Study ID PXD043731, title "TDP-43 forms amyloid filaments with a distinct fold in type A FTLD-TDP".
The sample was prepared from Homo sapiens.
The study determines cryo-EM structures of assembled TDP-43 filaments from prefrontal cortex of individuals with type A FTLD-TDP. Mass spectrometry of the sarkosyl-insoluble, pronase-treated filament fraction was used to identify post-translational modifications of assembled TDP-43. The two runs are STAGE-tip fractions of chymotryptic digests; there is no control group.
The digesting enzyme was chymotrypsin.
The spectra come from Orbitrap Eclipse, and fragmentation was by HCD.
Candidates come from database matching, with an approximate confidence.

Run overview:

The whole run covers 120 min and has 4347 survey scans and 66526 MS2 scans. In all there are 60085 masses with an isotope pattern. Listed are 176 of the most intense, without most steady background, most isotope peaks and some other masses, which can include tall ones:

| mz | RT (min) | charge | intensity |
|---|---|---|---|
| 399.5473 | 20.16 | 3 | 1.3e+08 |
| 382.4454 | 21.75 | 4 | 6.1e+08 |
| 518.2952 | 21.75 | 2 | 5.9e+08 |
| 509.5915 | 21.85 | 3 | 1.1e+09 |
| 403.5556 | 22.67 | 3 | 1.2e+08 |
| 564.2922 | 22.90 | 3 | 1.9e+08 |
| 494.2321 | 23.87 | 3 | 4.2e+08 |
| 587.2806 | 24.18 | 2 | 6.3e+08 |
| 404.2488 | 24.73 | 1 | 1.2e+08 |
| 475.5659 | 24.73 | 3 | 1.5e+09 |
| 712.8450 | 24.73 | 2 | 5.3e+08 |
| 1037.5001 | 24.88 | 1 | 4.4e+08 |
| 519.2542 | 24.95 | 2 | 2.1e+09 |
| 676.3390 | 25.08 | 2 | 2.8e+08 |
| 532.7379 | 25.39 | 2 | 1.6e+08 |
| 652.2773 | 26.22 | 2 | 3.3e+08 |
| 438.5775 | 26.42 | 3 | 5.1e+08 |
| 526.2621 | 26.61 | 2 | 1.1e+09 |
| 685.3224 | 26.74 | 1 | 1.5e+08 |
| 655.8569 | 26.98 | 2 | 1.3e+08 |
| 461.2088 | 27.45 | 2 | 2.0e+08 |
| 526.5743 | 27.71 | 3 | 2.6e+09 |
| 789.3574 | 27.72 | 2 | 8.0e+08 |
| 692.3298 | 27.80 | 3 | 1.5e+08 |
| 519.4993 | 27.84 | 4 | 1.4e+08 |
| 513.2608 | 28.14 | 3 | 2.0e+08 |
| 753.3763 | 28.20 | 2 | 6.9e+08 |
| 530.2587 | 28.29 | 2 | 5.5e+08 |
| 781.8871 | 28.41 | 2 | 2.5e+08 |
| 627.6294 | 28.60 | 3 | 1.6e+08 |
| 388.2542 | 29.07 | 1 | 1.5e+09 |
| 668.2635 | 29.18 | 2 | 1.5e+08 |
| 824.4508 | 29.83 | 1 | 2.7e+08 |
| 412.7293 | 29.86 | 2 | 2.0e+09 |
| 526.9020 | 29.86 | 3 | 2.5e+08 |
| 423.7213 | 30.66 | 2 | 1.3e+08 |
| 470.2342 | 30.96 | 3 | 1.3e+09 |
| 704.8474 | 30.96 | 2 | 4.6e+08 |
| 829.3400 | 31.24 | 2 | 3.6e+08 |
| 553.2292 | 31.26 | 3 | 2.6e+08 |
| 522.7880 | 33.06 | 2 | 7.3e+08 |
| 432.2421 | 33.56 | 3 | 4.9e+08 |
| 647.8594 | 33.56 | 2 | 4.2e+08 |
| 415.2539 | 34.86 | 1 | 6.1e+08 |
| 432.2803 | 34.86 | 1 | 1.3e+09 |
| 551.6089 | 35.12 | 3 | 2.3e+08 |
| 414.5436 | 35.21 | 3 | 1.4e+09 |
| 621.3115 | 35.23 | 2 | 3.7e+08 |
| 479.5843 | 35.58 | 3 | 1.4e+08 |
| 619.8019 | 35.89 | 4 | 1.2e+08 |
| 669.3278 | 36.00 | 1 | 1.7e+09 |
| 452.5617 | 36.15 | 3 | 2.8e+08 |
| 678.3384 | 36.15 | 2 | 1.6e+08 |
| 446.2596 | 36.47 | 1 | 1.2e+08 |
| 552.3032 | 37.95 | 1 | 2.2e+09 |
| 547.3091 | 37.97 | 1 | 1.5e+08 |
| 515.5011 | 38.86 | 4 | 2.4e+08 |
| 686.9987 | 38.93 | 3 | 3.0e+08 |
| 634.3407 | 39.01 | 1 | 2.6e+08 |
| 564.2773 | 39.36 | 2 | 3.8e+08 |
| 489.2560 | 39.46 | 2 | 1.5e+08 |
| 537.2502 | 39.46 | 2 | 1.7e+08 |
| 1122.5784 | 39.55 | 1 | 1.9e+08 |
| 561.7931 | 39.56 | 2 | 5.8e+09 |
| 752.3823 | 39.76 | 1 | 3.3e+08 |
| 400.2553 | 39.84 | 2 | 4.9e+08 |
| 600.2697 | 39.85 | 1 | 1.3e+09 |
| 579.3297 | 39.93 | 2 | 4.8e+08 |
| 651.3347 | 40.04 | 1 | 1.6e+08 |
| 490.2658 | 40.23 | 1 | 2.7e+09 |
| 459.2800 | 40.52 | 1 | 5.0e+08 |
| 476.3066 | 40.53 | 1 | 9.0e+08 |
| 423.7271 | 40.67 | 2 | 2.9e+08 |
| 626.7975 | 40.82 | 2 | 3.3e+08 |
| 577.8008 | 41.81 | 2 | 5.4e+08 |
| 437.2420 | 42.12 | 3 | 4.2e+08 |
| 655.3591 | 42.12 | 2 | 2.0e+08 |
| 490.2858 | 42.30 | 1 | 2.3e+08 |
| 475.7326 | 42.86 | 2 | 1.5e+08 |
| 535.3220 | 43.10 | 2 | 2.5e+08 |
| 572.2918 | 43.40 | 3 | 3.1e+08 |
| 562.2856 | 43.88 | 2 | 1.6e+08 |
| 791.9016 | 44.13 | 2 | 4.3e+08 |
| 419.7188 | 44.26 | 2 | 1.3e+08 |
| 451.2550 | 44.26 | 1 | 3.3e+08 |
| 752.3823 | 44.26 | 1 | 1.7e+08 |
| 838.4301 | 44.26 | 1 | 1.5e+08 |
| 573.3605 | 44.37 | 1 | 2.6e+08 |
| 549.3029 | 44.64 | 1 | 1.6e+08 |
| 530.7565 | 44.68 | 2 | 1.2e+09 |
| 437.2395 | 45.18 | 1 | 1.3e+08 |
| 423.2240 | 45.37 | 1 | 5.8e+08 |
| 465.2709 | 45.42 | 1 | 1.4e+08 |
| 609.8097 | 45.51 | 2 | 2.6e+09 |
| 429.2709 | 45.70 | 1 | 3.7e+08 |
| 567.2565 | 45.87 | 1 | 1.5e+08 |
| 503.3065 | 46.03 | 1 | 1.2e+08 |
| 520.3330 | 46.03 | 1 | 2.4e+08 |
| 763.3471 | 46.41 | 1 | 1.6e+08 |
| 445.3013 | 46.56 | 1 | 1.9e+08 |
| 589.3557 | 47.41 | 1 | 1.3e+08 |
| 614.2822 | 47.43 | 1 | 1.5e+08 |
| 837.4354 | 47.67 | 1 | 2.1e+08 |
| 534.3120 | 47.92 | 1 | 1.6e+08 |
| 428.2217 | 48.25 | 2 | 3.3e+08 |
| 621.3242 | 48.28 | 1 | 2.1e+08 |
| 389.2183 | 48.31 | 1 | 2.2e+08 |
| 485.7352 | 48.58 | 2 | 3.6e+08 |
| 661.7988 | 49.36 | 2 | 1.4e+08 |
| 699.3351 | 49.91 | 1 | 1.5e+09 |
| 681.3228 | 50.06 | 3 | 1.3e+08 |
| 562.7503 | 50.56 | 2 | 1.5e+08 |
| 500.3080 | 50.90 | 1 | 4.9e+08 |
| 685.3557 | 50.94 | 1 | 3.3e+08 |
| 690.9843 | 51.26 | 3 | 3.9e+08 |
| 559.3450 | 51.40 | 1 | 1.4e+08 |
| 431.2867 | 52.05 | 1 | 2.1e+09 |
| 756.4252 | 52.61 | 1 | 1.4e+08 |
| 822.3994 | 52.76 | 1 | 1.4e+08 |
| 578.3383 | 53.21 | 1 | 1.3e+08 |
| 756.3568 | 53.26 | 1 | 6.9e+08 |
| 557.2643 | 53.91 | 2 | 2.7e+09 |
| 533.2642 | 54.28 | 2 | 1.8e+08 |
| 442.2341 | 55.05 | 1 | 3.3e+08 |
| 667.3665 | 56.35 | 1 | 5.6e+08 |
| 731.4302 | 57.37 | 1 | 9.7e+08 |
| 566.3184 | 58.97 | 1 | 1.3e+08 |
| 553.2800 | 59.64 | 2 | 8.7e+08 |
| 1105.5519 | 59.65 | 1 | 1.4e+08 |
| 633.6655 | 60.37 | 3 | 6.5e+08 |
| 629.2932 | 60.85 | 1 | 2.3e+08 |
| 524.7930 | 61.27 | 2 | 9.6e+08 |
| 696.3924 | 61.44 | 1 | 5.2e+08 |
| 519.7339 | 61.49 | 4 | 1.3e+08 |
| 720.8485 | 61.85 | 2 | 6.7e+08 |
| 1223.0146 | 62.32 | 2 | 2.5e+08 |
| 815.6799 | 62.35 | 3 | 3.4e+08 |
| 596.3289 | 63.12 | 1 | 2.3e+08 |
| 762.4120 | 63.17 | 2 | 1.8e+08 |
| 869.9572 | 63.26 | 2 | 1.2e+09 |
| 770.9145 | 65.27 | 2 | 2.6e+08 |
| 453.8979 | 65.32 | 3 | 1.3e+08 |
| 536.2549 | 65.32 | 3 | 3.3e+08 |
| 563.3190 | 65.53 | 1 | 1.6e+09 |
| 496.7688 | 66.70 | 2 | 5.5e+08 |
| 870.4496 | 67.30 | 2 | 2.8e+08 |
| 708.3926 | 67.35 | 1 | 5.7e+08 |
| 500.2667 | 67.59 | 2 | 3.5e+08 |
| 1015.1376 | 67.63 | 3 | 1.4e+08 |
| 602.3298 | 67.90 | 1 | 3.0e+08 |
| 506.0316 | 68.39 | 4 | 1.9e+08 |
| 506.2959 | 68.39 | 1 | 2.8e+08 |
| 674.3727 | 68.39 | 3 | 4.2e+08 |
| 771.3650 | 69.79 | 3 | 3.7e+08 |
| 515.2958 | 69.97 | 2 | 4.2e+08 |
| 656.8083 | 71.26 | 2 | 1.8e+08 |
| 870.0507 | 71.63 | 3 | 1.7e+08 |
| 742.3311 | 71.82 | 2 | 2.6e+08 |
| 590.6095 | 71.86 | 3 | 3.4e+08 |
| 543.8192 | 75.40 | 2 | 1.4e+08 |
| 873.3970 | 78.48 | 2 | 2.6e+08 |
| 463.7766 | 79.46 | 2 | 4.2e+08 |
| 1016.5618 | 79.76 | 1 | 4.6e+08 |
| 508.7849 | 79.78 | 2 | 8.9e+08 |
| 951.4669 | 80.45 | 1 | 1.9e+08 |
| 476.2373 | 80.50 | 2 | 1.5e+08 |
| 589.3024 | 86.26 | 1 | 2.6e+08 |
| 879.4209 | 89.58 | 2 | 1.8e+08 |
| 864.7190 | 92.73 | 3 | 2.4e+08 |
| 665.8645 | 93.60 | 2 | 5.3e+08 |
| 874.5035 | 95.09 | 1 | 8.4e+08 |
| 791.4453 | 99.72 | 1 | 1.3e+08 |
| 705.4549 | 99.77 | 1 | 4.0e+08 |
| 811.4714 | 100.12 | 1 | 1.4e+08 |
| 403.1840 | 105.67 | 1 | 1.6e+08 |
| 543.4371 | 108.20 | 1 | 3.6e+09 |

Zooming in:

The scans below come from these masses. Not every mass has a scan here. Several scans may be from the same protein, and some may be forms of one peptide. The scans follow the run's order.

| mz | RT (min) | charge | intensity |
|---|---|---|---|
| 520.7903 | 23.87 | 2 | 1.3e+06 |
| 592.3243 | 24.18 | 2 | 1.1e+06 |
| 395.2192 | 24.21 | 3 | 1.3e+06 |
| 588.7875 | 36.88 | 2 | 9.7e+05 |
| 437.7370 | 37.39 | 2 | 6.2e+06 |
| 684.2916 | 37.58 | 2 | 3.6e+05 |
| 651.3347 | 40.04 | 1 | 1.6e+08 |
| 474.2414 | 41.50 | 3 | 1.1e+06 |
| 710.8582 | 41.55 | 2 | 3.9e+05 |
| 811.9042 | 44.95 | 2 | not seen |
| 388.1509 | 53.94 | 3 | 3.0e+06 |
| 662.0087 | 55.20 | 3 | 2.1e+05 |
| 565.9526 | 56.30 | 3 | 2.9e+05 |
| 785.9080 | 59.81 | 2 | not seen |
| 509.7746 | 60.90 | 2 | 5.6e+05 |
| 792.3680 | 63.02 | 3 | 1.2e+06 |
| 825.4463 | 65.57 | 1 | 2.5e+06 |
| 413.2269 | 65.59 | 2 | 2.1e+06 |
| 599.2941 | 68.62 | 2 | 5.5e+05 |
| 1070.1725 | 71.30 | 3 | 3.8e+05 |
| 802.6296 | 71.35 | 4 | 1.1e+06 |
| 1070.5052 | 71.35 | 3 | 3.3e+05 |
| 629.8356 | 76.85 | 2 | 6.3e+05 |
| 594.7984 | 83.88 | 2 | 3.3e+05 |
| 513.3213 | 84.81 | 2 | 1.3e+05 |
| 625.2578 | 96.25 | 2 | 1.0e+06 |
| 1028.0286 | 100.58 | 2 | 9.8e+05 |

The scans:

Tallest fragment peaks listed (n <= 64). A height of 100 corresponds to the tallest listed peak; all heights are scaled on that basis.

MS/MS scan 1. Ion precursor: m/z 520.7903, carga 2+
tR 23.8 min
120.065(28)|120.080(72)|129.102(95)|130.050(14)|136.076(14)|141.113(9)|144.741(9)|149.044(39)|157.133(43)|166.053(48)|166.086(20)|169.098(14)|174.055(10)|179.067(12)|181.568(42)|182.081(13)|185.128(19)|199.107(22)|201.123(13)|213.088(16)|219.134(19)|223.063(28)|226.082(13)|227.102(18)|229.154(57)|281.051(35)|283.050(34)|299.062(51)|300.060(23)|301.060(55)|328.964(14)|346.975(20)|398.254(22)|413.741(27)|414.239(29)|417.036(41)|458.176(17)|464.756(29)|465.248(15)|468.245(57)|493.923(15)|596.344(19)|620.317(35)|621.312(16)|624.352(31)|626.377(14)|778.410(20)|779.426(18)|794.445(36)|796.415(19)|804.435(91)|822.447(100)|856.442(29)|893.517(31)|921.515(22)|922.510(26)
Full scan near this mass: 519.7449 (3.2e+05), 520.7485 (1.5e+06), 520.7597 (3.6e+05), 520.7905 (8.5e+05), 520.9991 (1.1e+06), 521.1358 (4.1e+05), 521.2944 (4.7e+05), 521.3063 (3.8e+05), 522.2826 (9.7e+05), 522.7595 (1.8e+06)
Peptide call: AIGRPEPTVT (confidence 99%)
Protein: Opioid-binding protein/cell adhesion molecule (OPCML, Q14982)
Marked peaks: 120.07 (y1), 157.13 (a2), 185.13 (b2), 201.12 (y2-H2O), 219.13 (y2), 398.25 (b4), 624.35 (b6), 804.44 (b8-H2O), 822.45 (b8), 856.44 (y8), 893.52 (a9), 921.52 (b9)

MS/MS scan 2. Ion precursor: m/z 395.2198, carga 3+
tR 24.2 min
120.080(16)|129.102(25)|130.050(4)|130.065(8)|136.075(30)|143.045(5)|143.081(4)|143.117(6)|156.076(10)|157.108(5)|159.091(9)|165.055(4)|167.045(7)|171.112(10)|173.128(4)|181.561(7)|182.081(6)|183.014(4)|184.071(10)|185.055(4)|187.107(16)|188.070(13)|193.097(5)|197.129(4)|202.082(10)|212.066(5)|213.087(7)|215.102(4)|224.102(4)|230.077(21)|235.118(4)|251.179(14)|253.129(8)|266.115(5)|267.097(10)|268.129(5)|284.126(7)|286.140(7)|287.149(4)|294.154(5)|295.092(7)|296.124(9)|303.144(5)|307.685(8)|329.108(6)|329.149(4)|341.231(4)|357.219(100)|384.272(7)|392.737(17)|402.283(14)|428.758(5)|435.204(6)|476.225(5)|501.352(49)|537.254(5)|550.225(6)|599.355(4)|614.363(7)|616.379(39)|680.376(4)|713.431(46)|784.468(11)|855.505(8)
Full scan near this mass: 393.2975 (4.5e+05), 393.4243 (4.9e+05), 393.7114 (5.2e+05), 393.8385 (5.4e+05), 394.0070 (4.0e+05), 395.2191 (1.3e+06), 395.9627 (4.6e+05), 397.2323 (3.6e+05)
Peptide call: NDVAAPDVRKV (confidence 99%)
Protein: Opioid-binding protein/cell adhesion molecule (OPCML, Q14982)
Marked peaks: 143.08 (AA internal), 143.12 (VA-CO internal), 171.11 (VA internal), 187.11 (DV-CO internal), 202.08 (a2), 212.07 (b2-H2O), 213.09 (PD internal), 215.10 (DV internal), 230.08 (b2), 251.18 (y4^2), 284.13 (APD internal), 286.14 (DVA internal), 329.15 (b3), 357.22 (y6^2), 384.27 (y3-H2O), 392.74 (y7^2), 402.28 (y3), 501.35 (y4), 599.36 (y5-NH3), 616.38 (y5), 713.43 (y6), 784.47 (y7), 855.51 (y8)

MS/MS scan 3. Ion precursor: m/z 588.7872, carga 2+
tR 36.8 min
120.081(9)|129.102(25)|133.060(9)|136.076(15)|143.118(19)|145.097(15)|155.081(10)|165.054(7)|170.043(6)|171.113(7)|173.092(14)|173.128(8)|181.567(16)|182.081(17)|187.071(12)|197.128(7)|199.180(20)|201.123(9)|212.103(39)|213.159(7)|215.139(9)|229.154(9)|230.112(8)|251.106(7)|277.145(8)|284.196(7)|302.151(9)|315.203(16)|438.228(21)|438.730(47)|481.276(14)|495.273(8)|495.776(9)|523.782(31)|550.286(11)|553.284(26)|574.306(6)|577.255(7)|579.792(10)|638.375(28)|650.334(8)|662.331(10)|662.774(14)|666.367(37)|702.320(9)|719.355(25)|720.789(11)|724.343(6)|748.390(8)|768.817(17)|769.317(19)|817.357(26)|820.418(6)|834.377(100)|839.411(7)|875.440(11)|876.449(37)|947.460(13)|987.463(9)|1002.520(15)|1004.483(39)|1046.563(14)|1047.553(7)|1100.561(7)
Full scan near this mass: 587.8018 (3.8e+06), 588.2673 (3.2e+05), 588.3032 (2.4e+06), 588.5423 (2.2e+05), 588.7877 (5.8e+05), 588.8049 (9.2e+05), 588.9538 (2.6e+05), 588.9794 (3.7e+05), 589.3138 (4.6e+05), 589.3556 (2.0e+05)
Peptide call: ATGLDGMRIEN (confidence 99%)
Protein: Opioid-binding protein/cell adhesion molecule (OPCML, Q14982)
Marked peaks: 133.06 (y1), 145.10 (a2), 155.08 (b2-H2O), 173.09 (b2), 212.10 (b3-H2O), 230.11 (b3), 662.33 (y5), 702.32 (y6-NH3), 719.36 (y6), 817.36 (y7-NH3), 834.38 (y7), 947.46 (y8), 987.46 (y9-NH3), 1004.48 (y9)

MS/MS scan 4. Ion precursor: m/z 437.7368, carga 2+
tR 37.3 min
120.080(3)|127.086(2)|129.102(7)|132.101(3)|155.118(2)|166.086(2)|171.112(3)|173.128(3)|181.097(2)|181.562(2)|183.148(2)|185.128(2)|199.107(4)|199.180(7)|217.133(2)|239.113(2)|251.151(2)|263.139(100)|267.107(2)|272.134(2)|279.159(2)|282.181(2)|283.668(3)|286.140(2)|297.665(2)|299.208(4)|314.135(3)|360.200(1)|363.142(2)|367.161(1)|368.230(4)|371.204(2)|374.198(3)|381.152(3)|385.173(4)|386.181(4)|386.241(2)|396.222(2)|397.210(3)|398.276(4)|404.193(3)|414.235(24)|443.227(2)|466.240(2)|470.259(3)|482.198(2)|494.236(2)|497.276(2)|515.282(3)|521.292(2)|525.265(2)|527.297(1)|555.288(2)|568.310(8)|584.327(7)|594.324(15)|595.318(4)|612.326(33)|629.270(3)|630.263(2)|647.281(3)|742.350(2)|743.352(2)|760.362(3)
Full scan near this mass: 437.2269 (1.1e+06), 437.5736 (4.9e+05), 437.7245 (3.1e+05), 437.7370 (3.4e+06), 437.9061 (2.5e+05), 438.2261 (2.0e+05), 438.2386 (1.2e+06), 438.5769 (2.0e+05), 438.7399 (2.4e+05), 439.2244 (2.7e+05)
Peptide call: KVADPTPF (confidence 99%)
Protein: Carbonyl reductase [NADPH] 1 (CBR1, P16152)
Marked peaks: 120.08 (imm F), 166.09 (y1), 171.11 (VA internal), 199.11 (b4-NH3^2), 263.14 (y2), 282.18 (b3-NH3), 286.14 (VAD internal), 297.67 (b6-H2O^2), 299.21 (b3), 314.14 (DPT internal), 385.17 (ADPT internal), 386.24 (a4), 396.22 (b4-H2O), 397.21 (b4-NH3), 414.24 (b4), 443.23 (y4-H2O), 594.32 (b6-H2O)

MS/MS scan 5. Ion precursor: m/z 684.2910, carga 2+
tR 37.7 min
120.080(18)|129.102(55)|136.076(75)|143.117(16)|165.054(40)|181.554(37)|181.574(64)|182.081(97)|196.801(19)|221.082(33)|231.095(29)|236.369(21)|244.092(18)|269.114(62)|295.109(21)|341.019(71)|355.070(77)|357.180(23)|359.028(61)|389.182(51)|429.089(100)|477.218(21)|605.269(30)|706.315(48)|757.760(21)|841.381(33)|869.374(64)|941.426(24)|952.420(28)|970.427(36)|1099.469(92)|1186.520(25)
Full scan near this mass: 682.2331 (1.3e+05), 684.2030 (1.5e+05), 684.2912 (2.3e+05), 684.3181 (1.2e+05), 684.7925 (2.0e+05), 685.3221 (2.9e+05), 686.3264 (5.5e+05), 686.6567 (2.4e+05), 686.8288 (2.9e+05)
Peptide call: RFADDTYTESY (confidence 98%)
Protein: Ras-related protein Rab-1B (RAB1B, Q9H0U4) (or a close relative)
Marked peaks: 120.08 (imm F), 136.08 (imm Y), 182.08 (y1), 269.11 (y2), 605.27 (b5), 706.32 (b6), 841.38 (a7), 869.37 (b7), 952.42 (b8-H2O), 970.43 (b8), 1099.47 (b9), 1186.52 (b10)

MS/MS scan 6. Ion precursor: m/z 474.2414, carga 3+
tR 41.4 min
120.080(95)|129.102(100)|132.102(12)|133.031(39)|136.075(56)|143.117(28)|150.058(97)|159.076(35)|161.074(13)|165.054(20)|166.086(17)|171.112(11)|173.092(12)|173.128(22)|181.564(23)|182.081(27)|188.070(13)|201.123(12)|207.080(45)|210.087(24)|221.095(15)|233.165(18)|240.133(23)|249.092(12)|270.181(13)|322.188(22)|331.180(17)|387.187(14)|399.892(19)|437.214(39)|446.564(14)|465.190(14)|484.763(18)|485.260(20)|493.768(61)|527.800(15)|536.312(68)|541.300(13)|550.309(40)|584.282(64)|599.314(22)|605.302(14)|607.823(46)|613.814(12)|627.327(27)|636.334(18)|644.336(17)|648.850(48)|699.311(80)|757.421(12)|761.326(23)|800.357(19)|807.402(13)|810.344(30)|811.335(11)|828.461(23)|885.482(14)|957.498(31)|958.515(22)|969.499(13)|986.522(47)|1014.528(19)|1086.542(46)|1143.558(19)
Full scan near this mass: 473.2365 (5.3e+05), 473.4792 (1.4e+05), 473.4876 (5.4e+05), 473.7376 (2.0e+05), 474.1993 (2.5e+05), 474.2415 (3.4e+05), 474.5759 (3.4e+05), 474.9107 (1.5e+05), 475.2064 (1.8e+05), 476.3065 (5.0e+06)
Peptide call: KEETRLATGLDGM (confidence 99%)
Protein: Opioid-binding protein/cell adhesion molecule (OPCML, Q14982)
Marked peaks: 150.06 (y1), 207.08 (y2), 240.13 (b2-H2O), 387.19 (b3), 484.76 (b9-H2O^2), 485.26 (b9-H2O^2 M+1), 493.77 (b9^2), 541.30 (b10-H2O^2), 550.31 (b10^2), 599.31 (b11-NH3^2), 607.82 (b11^2), 627.33 (b12-H2O^2), 636.33 (b12^2), 644.34 (b5), 757.42 (b6), 828.46 (b7), 969.50 (b9-NH3), 986.52 (b9)

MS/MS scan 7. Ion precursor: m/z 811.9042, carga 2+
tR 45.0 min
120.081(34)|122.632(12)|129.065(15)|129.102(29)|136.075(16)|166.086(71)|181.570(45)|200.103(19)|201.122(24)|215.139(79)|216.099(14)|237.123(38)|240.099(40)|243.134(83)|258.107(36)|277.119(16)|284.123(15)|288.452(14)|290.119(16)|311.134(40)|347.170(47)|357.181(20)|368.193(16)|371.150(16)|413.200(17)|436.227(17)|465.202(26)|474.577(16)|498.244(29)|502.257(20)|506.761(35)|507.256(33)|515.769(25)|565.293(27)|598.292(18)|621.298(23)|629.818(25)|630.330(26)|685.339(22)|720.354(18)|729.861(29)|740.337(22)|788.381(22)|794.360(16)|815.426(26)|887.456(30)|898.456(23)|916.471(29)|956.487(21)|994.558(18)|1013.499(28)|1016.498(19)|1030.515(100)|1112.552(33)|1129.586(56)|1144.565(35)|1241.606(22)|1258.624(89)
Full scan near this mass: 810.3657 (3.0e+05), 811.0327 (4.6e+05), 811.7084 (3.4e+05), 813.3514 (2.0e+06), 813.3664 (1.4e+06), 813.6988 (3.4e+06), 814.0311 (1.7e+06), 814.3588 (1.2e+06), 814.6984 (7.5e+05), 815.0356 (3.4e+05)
Peptide call: LETSAKNATNVEQAF (confidence 99%)
Protein: Ras-related protein Rab-1B (RAB1B, Q9H0U4) (or a close relative)
Marked peaks: 120.08 (imm F), 166.09 (y1), 200.10 (QA internal), 215.14 (a2), 216.10 (TN internal), 237.12 (y2), 240.10 (EQ-H2O internal), 243.13 (b2), 258.11 (EQ internal), 347.17 (y3-H2O), 413.20 (b4-H2O), 502.26 (b5), 506.76 (b10-H2O^2), 565.29 (b11^2), 621.30 (b12-NH3^2), 629.82 (b12^2), 685.34 (b13-NH3^2), 720.35 (b14-H2O^2), 815.43 (b8), 898.46 (b9-H2O), 916.47 (b9), 1013.50 (b10-NH3), 1030.52 (b10), 1112.55 (b11-NH3), 1129.59 (b11), 1241.61 (b12-NH3), 1258.62 (b12)

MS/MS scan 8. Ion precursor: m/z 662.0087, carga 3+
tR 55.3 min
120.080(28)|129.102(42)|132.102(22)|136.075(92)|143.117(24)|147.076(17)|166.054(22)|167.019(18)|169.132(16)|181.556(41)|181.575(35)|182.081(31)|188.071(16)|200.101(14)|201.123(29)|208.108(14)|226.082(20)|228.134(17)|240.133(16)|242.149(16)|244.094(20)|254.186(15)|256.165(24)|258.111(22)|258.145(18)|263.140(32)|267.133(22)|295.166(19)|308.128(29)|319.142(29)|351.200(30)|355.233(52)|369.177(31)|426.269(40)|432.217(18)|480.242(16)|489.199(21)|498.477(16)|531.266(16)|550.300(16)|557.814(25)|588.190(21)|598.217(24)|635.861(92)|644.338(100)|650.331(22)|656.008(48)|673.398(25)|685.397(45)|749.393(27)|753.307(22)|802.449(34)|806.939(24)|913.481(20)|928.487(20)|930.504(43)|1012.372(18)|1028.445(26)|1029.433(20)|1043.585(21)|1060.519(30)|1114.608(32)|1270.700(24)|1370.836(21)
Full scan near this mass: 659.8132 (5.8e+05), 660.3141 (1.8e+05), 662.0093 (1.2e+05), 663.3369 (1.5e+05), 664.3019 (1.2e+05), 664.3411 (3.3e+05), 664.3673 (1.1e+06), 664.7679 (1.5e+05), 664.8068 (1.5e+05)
Peptide call: QNENEVGVAIQEKLREQ (confidence 99%)
Protein: Aldo-keto reductase family 1 member B1 (AKR1B1, P15121)
Marked peaks: 147.08 (y1), 226.08 (b2-NH3), 228.13 (GVA internal), 256.17 (VGV internal), 258.11 (y2-H2O), 432.22 (y3), 557.81 (y9^2), 598.22 (b5-NH3), 635.86 (y11^2), 656.01 (parent-H2O^3), 673.40 (y5), 685.40 (y12^2), 753.31 (b7-H2O), 802.45 (y6), 806.94 (y14^2), 913.48 (y7-NH3), 928.49 (y16^2), 930.50 (y7), 1043.59 (y8), 1114.61 (y9), 1270.70 (y11)

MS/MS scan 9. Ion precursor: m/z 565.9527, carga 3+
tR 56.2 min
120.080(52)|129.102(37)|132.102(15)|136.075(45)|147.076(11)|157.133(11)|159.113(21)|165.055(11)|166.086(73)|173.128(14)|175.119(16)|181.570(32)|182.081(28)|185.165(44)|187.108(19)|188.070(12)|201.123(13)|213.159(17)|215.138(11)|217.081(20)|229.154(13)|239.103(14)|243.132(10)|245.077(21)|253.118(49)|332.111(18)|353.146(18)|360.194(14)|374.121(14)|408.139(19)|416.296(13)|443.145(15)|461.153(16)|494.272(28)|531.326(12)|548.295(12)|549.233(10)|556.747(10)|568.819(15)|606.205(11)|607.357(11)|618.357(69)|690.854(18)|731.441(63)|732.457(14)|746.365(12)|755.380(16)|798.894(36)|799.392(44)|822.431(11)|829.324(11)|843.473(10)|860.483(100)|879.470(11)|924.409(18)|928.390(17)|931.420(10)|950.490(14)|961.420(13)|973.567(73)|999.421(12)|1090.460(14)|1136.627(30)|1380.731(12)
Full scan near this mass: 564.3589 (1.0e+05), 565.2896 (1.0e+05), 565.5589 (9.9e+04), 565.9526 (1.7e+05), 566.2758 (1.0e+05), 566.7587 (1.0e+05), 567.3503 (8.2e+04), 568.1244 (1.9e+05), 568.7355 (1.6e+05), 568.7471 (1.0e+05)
Peptide call: VSEDEYLEISDIKR (confidence 99%)
Protein: Opioid-binding protein/cell adhesion molecule (OPCML, Q14982)
Marked peaks: 136.08 (imm Y), 159.11 (a2), 175.12 (y1), 187.11 (b2), 332.11 (SED internal), 374.12 (EDE internal), 408.14 (DEY internal), 416.30 (y3), 461.15 (SEDE internal), 531.33 (y4), 568.82 (y9^2), 618.36 (y5), 690.85 (y11^2), 731.44 (y6), 746.37 (y12-H2O^2), 755.38 (y12^2), 798.89 (y13^2), 799.39 (y13^2 M+1), 860.48 (y7), 973.57 (y8), 1136.63 (y9)

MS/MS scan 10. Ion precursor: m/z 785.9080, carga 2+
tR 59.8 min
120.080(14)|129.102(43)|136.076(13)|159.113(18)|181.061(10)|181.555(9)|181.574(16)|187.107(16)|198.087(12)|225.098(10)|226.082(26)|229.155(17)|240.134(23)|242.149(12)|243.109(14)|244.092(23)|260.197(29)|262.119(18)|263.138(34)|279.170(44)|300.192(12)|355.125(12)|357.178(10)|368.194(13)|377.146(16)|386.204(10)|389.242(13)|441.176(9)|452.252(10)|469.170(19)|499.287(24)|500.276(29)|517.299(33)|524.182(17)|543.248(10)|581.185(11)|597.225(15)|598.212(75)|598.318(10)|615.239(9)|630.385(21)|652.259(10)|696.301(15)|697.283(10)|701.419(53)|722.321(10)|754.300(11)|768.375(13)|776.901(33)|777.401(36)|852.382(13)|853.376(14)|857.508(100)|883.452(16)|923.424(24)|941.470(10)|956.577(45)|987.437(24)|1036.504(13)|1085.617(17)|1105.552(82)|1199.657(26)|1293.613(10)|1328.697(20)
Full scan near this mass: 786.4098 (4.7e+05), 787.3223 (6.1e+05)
Relative to scan 8, the neutral mass is about 413.20 Da lighter. Moved by the same mass: that scan's y5 to 260.20 (y2 here), y6 to 389.24 (y3 here), y7 to 517.30 (y4 here), y8 to 630.39 (y5 here), y9 to 701.42 (y6 here).
Peptide call: QNENEVGVAIQEKL (confidence 99%)
Protein: Aldo-keto reductase family 1 member B1 (AKR1B1, P15121)
Marked peaks: 225.10 (b2-H2O), 226.08 (b2-NH3), 242.15 (IQ internal), 243.11 (b2), 244.09 (NE internal), 260.20 (y2), 355.13 (b3-NH3), 368.19 (QEK-H2O internal), 386.20 (QEK internal), 389.24 (y3), 469.17 (b4-NH3), 499.29 (y4-H2O), 500.28 (y4-NH3), 517.30 (y4), 597.23 (b5-H2O), 598.21 (b5-NH3), 615.24 (b5), 630.39 (y5), 696.30 (b6-H2O), 697.28 (b6-NH3), 701.42 (y6), 754.30 (b7-NH3), 776.90 (parent-H2O^2), 777.40 (parent-NH3^2), 852.38 (b8-H2O), 853.38 (b8-NH3), 857.51 (y8), 923.42 (b9-H2O), 956.58 (y9), 1036.50 (b10-H2O), 1085.62 (y10), 1199.66 (y11), 1293.61 (b12-H2O), 1328.70 (y12)

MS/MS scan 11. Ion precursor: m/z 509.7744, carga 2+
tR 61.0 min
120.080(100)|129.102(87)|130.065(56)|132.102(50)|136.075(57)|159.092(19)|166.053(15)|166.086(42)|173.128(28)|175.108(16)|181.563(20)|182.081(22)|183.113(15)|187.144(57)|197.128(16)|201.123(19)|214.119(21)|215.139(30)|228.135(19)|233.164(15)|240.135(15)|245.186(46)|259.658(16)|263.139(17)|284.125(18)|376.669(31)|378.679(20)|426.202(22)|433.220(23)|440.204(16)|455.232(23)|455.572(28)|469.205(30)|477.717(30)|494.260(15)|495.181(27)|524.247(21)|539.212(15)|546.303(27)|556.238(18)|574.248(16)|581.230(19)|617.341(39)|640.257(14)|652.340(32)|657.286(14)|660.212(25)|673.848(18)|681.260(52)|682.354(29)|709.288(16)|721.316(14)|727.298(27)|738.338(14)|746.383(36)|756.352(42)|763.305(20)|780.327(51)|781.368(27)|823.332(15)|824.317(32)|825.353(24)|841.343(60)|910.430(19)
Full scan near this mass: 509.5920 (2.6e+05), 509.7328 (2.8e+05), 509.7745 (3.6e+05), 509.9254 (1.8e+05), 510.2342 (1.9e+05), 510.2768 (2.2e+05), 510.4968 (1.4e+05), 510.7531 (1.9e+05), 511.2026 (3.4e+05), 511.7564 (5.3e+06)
Peptide call: VNEGSSVTLL (confidence 85%)
Protein: Opioid-binding protein/cell adhesion molecule (OPCML, Q14982)
Marked peaks: 132.10 (y1), 214.12 (b2), 245.19 (y2), 469.21 (b5-H2O), 556.24 (b6-H2O), 574.25 (b6), 756.35 (b8-H2O)

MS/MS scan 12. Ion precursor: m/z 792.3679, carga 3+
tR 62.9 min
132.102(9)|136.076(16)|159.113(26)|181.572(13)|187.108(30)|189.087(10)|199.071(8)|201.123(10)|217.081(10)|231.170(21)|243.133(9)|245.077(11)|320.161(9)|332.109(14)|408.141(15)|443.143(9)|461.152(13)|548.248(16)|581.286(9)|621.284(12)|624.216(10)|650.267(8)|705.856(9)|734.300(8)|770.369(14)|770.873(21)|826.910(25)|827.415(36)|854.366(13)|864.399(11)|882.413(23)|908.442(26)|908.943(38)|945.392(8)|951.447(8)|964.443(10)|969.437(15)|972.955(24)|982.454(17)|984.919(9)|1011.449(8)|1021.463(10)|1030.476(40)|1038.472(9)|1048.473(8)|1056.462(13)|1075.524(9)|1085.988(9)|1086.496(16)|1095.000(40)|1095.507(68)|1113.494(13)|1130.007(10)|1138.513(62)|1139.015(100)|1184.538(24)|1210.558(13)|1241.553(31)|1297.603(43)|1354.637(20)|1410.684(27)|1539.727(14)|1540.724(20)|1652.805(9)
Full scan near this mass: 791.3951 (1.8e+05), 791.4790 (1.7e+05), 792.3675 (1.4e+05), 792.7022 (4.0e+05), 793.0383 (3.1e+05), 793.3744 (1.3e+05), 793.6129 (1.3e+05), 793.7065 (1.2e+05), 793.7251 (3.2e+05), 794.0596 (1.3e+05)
Against scan 9, this peptide measures about 679.25 Da heavier. Recurring here: scan 9's b2. Moved by the same mass: that scan's y1 to 854.37 (y7 here), y4 to 1210.56 (y10 here), y5 to 1297.60 (y11 here), y6 to 1410.68 (y12 here), y7 to 1539.73 (y13 here).
Peptide call: VSEDEYLEISDIKRDQSGEY (confidence 99%)
Protein: Opioid-binding protein/cell adhesion molecule (OPCML, Q14982)
Marked peaks: 136.08 (imm Y), 159.11 (a2), 187.11 (b2), 189.09 (SE-CO internal), 199.07 (SE-H2O internal), 201.12 (IS internal), 217.08 (SE internal), 243.13 (LE internal), 245.08 (ED internal), 332.11 (SED internal), 408.14 (DEY internal), 461.15 (SEDE internal), 770.37 (y13^2), 770.87 (y13^2 M+1), 826.91 (y14^2), 827.42 (y14^2 M+1), 854.37 (y7), 908.44 (y15^2), 908.94 (y15^2 M+1), 964.44 (y8-H2O), 972.96 (y16^2), 982.45 (y8), 1021.46 (y17-H2O^2), 1030.48 (y17^2), 1085.99 (y18-H2O^2), 1086.50 (y18-NH3^2), 1095.00 (y18^2), 1095.51 (y18^2 M+1), 1130.01 (y19-NH3^2), 1138.51 (y19^2), 1139.02 (y19^2 M+1), 1210.56 (y10), 1297.60 (y11), 1410.68 (y12), 1539.73 (y13), 1540.72 (y13 M+1), 1652.81 (y14)

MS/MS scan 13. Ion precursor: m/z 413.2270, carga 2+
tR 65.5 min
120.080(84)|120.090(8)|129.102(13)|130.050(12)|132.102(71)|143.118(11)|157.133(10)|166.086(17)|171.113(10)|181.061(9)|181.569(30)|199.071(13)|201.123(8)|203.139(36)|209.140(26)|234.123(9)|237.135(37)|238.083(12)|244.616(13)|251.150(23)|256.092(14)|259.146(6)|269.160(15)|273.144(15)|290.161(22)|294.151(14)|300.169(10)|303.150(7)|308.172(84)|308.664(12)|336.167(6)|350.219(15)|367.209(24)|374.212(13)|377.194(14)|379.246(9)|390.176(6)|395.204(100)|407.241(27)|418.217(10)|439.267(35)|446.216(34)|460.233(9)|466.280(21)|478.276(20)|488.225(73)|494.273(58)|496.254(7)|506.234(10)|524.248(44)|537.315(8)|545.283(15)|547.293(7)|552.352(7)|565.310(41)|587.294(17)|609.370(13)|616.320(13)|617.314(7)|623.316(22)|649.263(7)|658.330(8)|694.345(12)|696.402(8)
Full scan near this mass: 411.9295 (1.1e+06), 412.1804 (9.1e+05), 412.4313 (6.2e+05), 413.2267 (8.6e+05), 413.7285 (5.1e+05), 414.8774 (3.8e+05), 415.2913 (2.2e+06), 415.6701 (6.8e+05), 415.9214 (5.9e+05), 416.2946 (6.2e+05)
Peptide call: (ac)-SSGIHVAL (confidence 99%)
Protein: Carbonyl reductase [NADPH] 1 (CBR1, P16152)
Marked peaks: 130.05 (b1), 132.10 (y1), 199.07 (b2-H2O), 203.14 (y2), 256.09 (b3-H2O), 308.17 (GIH internal), 350.22 (IHV internal), 395.20 (SGIH internal), 407.24 (GIHV internal), 439.27 (y4), 496.25 (a5), 506.23 (b5-H2O), 524.25 (b5), 552.35 (y5), 609.37 (y6), 623.32 (b6), 694.35 (b7), 696.40 (y7)

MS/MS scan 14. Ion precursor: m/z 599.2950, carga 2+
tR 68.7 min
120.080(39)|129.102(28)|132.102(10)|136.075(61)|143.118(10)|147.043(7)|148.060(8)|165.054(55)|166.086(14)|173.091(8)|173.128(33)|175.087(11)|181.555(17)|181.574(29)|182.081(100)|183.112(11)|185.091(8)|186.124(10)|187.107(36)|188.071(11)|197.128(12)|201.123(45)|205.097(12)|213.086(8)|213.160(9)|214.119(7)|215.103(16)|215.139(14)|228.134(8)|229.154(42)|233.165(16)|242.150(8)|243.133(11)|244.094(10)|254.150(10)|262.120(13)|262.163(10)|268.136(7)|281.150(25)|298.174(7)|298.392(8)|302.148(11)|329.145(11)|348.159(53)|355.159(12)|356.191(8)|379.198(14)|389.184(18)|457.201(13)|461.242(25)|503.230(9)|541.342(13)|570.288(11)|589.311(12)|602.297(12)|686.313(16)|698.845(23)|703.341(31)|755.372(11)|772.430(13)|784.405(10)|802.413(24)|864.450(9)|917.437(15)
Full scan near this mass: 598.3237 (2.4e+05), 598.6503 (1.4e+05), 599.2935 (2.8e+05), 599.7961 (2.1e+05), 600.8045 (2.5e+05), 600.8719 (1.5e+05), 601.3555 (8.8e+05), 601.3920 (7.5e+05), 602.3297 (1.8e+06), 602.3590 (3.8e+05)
Peptide call: SIM(ox)IQNVDVY (confidence 99%)
Protein: Opioid-binding protein/cell adhesion molecule (OPCML, Q14982)
Marked peaks: 136.08 (imm Y), 173.13 (a2), 182.08 (y1), 183.11 (b2-H2O), 201.12 (b2), 281.15 (y2), 329.15 (NVD internal), 348.16 (b3), 356.19 (IQN internal), 389.18 (M(ox)IQ internal), 457.20 (QNVD internal), 461.24 (b4), 503.23 (M(ox)IQN internal), 686.31 (b6-NH3), 703.34 (b6), 784.41 (b7-H2O), 802.41 (b7), 917.44 (b8)

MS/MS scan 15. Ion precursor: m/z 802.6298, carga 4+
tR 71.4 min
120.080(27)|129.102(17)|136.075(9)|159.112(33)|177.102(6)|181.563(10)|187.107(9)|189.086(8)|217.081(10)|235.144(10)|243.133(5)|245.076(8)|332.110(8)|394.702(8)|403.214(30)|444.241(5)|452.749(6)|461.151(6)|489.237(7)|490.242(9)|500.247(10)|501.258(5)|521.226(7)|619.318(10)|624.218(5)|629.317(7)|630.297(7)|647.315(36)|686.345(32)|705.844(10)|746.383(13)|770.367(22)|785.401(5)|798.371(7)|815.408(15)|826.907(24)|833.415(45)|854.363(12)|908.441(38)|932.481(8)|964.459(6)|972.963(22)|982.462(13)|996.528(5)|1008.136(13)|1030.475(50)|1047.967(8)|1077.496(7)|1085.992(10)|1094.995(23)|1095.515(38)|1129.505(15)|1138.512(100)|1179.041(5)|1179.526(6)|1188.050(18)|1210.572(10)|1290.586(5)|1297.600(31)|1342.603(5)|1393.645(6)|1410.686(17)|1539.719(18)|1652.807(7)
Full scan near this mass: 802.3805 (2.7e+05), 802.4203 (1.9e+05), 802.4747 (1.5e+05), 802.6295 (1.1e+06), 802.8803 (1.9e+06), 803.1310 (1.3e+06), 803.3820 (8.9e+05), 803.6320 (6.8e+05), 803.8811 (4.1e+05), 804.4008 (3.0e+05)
Against scan 12, this peptide measures about 832.41 Da heavier. Shared peaks include that scan's y13^2, y14, y14^2, y15^2, y16^2, y17^2, y18^2 and y19^2.
Peptide call: SVKEGQGFVSEDEYLEISDIKRDQSGEY (confidence 99%)
Protein: Opioid-binding protein/cell adhesion molecule (OPCML, Q14982)
Marked peaks: 120.08 (imm F), 136.08 (imm Y), 159.11 (a2), 187.11 (b2), 189.09 (SE-CO internal), 217.08 (SE internal), 243.13 (LE internal), 245.08 (ED internal), 332.11 (SED internal), 444.24 (b4), 461.15 (SEDE internal), 521.23 (DEYL internal), 686.35 (b7), 705.84 (y12^2), 770.37 (y13^2), 798.37 (parent-NH3^4), 815.41 (b8-H2O), 826.91 (y14^2), 833.42 (b8), 854.36 (y7), 908.44 (y15^2), 932.48 (b9), 972.96 (y16^2), 982.46 (y8), 1030.48 (y17^2), 1085.99 (y18-H2O^2), 1095.00 (y18^2), 1129.51 (y19-H2O^2), 1138.51 (y19^2), 1179.04 (y20-H2O^2), 1179.53 (y20-NH3^2), 1188.05 (y20^2), 1210.57 (y10), 1297.60 (y11), 1393.65 (y12-NH3), 1410.69 (y12), 1539.72 (y13), 1652.81 (y14)

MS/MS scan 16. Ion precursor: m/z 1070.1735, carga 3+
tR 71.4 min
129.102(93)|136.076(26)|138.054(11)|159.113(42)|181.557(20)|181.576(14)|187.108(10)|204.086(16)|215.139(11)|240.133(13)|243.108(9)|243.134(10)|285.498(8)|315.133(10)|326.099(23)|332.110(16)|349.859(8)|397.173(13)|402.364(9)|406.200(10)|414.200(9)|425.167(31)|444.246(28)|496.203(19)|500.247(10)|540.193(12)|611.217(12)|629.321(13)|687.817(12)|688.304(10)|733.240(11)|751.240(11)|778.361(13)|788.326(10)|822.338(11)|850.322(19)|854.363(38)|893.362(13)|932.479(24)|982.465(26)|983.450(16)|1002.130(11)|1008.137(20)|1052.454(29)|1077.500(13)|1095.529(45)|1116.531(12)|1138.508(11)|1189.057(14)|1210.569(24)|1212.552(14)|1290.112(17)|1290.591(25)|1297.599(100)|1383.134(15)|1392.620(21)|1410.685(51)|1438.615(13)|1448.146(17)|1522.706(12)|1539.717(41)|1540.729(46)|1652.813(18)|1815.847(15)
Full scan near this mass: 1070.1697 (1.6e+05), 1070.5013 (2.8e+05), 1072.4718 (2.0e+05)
Peptide call: SVKEGQGFVSEDEYLEISDIKRDQSGEY picked at isotope +1 (confidence 90%)
Protein: Opioid-binding protein/cell adhesion molecule (OPCML, Q14982)
Marked peaks: 136.08 (imm Y), 159.11 (a2), 187.11 (b2), 215.14 (LE-CO internal), 243.11 (GQG internal), 243.13 (LE internal), 332.11 (SED internal), 406.20 (EYL internal), 444.25 (b4), 629.32 (b6), 687.82 (b13-H2O^2), 688.30 (b13-NH3^2), 778.36 (b14^2), 854.36 (y7), 932.48 (b9), 982.47 (y8), 1095.53 (y9), 1138.51 (y19^2), 1210.57 (y10), 1290.11 (y22^2), 1297.60 (y11), 1392.62 (b13), 1410.69 (y12), 1438.62 (y25-NH3^2), 1522.71 (y13-NH3), 1539.72 (y13), 1540.73 (y13 M+1), 1652.81 (y14), 1815.85 (y15)

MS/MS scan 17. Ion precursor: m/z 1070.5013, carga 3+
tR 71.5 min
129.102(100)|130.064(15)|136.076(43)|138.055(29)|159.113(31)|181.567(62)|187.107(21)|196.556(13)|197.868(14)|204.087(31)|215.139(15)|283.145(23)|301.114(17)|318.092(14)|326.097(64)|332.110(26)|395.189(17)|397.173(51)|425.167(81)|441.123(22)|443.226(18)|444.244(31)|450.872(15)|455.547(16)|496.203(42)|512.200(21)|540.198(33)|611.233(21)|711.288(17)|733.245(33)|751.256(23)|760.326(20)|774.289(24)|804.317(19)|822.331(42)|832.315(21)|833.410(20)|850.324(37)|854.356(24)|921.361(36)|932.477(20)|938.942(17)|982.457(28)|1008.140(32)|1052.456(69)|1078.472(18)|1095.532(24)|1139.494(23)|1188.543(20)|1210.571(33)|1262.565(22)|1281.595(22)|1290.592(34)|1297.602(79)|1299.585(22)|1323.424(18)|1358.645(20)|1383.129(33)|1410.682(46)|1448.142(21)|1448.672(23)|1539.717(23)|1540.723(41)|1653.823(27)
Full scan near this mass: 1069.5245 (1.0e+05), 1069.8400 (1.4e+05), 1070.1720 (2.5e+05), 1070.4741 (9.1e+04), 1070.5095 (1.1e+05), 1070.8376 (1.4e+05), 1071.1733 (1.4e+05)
Peptide call: SVKEGQGFVSEDEYLEISDIKRDQSGEY picked at isotope +2 (confidence 90%)
Protein: Opioid-binding protein/cell adhesion molecule (OPCML, Q14982)
Marked peaks: 136.08 (imm Y), 159.11 (a2), 187.11 (b2), 332.11 (SED internal), 443.23 (KEGQ internal), 444.24 (b4), 833.41 (b8), 854.36 (y7), 932.48 (b9), 982.46 (y8), 1095.53 (y9), 1210.57 (y10), 1297.60 (y11), 1410.68 (y12), 1539.72 (y13), 1540.72 (y13 M+1)

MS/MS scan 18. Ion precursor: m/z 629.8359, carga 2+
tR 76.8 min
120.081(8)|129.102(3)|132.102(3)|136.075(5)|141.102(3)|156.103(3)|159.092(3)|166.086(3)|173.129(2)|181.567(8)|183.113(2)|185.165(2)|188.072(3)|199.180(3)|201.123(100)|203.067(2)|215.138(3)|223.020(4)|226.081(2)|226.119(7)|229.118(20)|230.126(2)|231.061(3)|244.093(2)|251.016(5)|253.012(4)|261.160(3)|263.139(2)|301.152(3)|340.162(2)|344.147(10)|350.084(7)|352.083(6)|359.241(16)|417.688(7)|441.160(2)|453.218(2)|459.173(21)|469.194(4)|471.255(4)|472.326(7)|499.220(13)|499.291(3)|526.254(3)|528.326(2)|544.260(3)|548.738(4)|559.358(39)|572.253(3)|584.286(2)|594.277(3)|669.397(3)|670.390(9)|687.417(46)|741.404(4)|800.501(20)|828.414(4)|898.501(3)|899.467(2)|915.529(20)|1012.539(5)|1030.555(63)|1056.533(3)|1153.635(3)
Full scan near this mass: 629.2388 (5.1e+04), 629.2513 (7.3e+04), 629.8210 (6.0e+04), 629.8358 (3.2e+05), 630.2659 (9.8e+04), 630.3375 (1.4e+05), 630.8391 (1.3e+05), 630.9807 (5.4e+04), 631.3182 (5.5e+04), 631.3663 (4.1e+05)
Peptide call: DIDDLQSIRAL (confidence 99%)
Protein: Carbonyl reductase [NADPH] 1 (CBR1, P16152) (or a close relative)
Marked peaks: 132.10 (y1), 201.12 (a2), 203.07 (DD-CO internal), 229.12 (b2), 231.06 (DD internal), 344.15 (b3), 359.24 (y3), 441.16 (b4-H2O), 459.17 (b4), 472.33 (y4), 544.26 (a5), 559.36 (y5), 572.25 (b5), 670.39 (y6-NH3), 687.42 (y6), 800.50 (y7), 898.50 (y8-NH3), 915.53 (y8), 1012.54 (y9-H2O), 1030.56 (y9), 1056.53 (b9)

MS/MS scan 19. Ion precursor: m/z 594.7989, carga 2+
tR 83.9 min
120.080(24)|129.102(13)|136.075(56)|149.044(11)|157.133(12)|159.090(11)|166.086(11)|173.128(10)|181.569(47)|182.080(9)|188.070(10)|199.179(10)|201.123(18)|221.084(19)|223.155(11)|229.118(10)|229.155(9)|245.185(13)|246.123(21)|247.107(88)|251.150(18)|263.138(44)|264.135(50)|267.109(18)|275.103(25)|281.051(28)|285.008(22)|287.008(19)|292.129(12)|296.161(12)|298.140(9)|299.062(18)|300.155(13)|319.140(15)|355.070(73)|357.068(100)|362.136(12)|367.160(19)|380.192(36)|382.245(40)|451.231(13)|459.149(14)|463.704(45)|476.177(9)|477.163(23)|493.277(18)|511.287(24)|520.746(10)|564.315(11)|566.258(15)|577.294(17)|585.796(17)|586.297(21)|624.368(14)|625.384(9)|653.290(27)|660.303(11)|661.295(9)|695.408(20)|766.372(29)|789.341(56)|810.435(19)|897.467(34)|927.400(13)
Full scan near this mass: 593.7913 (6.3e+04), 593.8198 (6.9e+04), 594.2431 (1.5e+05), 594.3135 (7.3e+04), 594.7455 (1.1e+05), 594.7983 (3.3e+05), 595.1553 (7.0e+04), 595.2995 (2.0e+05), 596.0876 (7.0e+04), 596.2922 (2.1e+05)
Peptide call: QYSDALEHLL (confidence 99%)
Protein: NADH dehydrogenase [ubiquinone] 1 alpha subcomplex subunit 10, mitochondrial (NDUFA10, O95299)
Marked peaks: 136.08 (imm Y), 245.19 (y2), 264.14 (a2), 275.10 (b2-NH3), 292.13 (b2), 300.16 (DAL internal), 362.14 (b3-NH3), 380.19 (LEH internal), 382.25 (y3), 451.23 (ALEH internal), 463.70 (b8-H2O^2), 476.18 (b4-H2O), 477.16 (b4-NH3), 493.28 (y4-H2O), 511.29 (y4), 585.80 (parent-H2O^2), 586.30 (parent-H2O^2 M+1), 624.37 (y5), 660.30 (b6-H2O), 695.41 (y6), 789.34 (b7-H2O), 810.44 (y7), 897.47 (y8)

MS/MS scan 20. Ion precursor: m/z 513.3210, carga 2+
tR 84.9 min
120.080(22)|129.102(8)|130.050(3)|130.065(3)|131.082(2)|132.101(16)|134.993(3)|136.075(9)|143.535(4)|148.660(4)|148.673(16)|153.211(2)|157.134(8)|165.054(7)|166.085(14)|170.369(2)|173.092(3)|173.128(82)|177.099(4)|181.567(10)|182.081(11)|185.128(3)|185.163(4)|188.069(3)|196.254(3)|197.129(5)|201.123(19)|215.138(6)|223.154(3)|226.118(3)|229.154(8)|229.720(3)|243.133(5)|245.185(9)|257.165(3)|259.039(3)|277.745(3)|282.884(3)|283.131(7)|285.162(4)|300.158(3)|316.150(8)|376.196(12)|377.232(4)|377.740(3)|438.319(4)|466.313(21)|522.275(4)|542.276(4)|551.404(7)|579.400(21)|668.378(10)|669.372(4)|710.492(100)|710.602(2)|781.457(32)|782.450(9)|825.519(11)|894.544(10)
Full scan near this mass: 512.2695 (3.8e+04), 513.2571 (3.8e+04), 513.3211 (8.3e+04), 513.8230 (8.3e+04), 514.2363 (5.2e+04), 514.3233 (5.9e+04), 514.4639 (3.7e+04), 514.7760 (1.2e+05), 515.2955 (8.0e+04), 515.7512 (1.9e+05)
Peptide call: SIDPRVIIL (confidence 95%)
Protein: Opioid-binding protein/cell adhesion molecule (OPCML, Q14982)
Marked peaks: 132.10 (y1), 173.13 (a2), 201.12 (b2), 245.19 (y2), 316.15 (b3), 466.31 (PRVI internal), 579.40 (PRVII internal), 668.38 (b6), 710.49 (y6), 781.46 (b7), 825.52 (y7), 894.54 (b8)

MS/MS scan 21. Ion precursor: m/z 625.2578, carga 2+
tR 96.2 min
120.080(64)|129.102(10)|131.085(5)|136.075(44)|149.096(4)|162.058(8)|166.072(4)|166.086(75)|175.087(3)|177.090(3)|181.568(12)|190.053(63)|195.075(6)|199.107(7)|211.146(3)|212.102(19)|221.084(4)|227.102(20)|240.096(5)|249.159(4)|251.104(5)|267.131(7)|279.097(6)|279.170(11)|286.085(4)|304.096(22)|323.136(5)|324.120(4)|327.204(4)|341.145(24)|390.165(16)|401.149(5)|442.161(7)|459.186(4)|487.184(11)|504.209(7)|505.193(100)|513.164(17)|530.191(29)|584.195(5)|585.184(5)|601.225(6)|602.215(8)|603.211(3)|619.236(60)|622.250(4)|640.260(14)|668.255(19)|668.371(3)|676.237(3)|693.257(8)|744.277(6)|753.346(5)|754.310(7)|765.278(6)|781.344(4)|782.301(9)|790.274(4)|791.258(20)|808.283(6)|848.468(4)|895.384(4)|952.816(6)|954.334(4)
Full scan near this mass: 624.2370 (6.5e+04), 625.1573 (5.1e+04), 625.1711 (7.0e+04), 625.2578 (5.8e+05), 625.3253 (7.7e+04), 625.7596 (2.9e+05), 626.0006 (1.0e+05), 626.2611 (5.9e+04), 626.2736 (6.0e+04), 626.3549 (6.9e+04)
Peptide call: (ac)-M(ox)NPEYDYLF (confidence 99%)
Protein: Ras-related protein Rab-1B (RAB1B, Q9H0U4) (or a close relative)
Marked peaks: 120.08 (imm F), 136.08 (imm Y), 162.06 (a1), 166.09 (y1), 190.05 (b1), 199.11 (PE-CO internal), 212.10 (NP internal), 227.10 (PE internal), 240.10 (b2-CH4SO), 251.10 (YD-CO internal), 279.10 (YD internal), 279.17 (y2), 286.09 (b2-H2O), 304.10 (b2), 323.14 (NPE-H2O internal), 341.15 (NPE internal), 390.17 (PEY internal), 401.15 (b3), 442.16 (YDY internal), 504.21 (NPEY internal), 505.19 (PEYD internal), 513.16 (b4-NH3), 530.19 (b4), 668.26 (PEYDY internal), 676.24 (b5-NH3), 693.26 (b5), 781.34 (PEYDYL internal), 790.27 (b6-H2O), 791.26 (b6-NH3), 808.28 (b6)

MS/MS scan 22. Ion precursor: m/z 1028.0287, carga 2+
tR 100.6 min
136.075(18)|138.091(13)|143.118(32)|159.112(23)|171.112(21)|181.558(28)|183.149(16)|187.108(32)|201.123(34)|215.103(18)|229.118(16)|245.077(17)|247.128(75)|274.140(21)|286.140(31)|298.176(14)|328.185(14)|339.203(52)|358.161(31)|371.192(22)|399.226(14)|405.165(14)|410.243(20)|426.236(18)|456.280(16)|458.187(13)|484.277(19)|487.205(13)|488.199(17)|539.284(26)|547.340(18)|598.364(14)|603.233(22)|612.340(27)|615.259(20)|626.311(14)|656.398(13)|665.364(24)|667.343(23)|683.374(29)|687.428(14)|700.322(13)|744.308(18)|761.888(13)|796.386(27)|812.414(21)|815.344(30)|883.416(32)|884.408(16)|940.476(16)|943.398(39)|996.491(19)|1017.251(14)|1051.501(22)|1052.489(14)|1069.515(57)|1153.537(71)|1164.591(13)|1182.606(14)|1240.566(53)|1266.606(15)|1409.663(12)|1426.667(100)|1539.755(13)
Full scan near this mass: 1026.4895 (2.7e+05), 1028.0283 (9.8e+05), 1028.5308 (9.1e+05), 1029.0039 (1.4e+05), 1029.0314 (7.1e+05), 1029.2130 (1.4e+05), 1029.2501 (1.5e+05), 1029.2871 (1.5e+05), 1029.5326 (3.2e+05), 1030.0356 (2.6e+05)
Peptide call: SVSPIQAEQELEDLVAVDL (confidence 99%)
Protein: Sialate O-acetylesterase (SIAE, Q9HAT2)
Marked peaks: 159.11 (a2), 187.11 (b2), 229.12 (y2-H2O), 247.13 (y2), 274.14 (b3), 286.14 (AVD internal), 298.18 (SPI internal), 328.19 (y3-H2O), 339.20 (PIQ internal), 358.16 (LED internal), 371.19 (b4), 399.23 (y4-H2O), 410.24 (PIQA internal), 426.24 (SPIQ internal), 456.28 (a5), 458.19 (AEQE internal), 484.28 (b5), 487.21 (ELED internal), 539.28 (PIQAE internal), 612.34 (b6), 665.36 (b7-H2O), 667.34 (PIQAEQ internal), 683.37 (b7), 812.41 (b8), 940.48 (b9), 1051.50 (b10-H2O), 1052.49 (b10-NH3), 1069.52 (b10), 1164.59 (b11-H2O), 1182.61 (b11), 1426.67 (b13), 1539.76 (b14)

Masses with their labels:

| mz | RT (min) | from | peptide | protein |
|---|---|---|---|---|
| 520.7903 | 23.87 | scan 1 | AIGRPEPTVT | OPCML |
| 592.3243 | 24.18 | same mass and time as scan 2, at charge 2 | NDVAAPDVRKV | OPCML |
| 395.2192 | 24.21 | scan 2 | NDVAAPDVRKV | OPCML |
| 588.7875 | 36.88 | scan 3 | ATGLDGMRIEN | OPCML |
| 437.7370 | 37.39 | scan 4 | KVADPTPF | CBR1 |
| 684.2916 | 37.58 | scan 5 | RFADDTYTESY | RAB1B (or a close relative) |
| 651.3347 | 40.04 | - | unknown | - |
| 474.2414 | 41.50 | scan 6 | KEETRLATGLDGM | OPCML |
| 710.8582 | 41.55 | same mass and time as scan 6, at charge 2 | KEETRLATGLDGM | OPCML |
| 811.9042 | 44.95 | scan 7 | LETSAKNATNVEQAF | RAB1B (or a close relative) |
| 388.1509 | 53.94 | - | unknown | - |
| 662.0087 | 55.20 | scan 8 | QNENEVGVAIQEKLREQ | AKR1B1 |
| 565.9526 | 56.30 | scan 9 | VSEDEYLEISDIKR | OPCML |
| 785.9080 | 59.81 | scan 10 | QNENEVGVAIQEKL | AKR1B1 |
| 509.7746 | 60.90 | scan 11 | VNEGSSVTLL | OPCML |
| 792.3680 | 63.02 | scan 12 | VSEDEYLEISDIKRDQSGEY | OPCML |
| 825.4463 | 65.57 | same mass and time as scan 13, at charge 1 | (ac)-SSGIHVAL | CBR1 |
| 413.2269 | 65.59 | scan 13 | (ac)-SSGIHVAL | CBR1 |
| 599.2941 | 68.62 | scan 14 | SIM(ox)IQNVDVY | OPCML |
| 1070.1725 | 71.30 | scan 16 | SVKEGQGFVSEDEYLEISDIKRDQSGEY picked at isotope +1 | OPCML |
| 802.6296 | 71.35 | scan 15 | SVKEGQGFVSEDEYLEISDIKRDQSGEY | OPCML |
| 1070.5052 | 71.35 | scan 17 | SVKEGQGFVSEDEYLEISDIKRDQSGEY picked at isotope +2 | OPCML |
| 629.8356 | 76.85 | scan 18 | DIDDLQSIRAL | CBR1 (or a close relative) |
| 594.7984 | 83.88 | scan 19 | QYSDALEHLL | NDUFA10 |
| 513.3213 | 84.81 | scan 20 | SIDPRVIIL | OPCML |
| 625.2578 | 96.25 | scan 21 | (ac)-M(ox)NPEYDYLF | RAB1B (or a close relative) |
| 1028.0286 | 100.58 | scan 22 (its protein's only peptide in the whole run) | SVSPIQAEQELEDLVAVDL | SIAE (rests on one peptide) |

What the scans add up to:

- Scans 1, 2, 3, 6, 9, 11, 12, 14, 15, 16, 17 and 20: 10 peptides of Opioid-binding protein/cell adhesion molecule (OPCML, Q14982). These scans cover residues 83-91, 99-108, 147-156, 159-168, 173-200, 206-216 and 258-274 of its 345 residues.
- Scans 4, 13 and 18: 3 peptides of Carbonyl reductase [NADPH] 1 (CBR1, P16152). These scans cover residues 2-9, 63-73 and 96-103 of its 277 residues. 1 of the peptides could also come from a close relative.
- Scans 5, 7 and 21: 3 peptides of Ras-related protein Rab-1B (RAB1B, Q9H0U4). These scans cover residues 1-9, 27-37 and 148-162 of its 201 residues. Each could also come from a close relative.
- Scans 8 and 10: 2 peptides of Aldo-keto reductase family 1 member B1 (AKR1B1, P15121). These scans cover residues 50-66 of its 316 residues.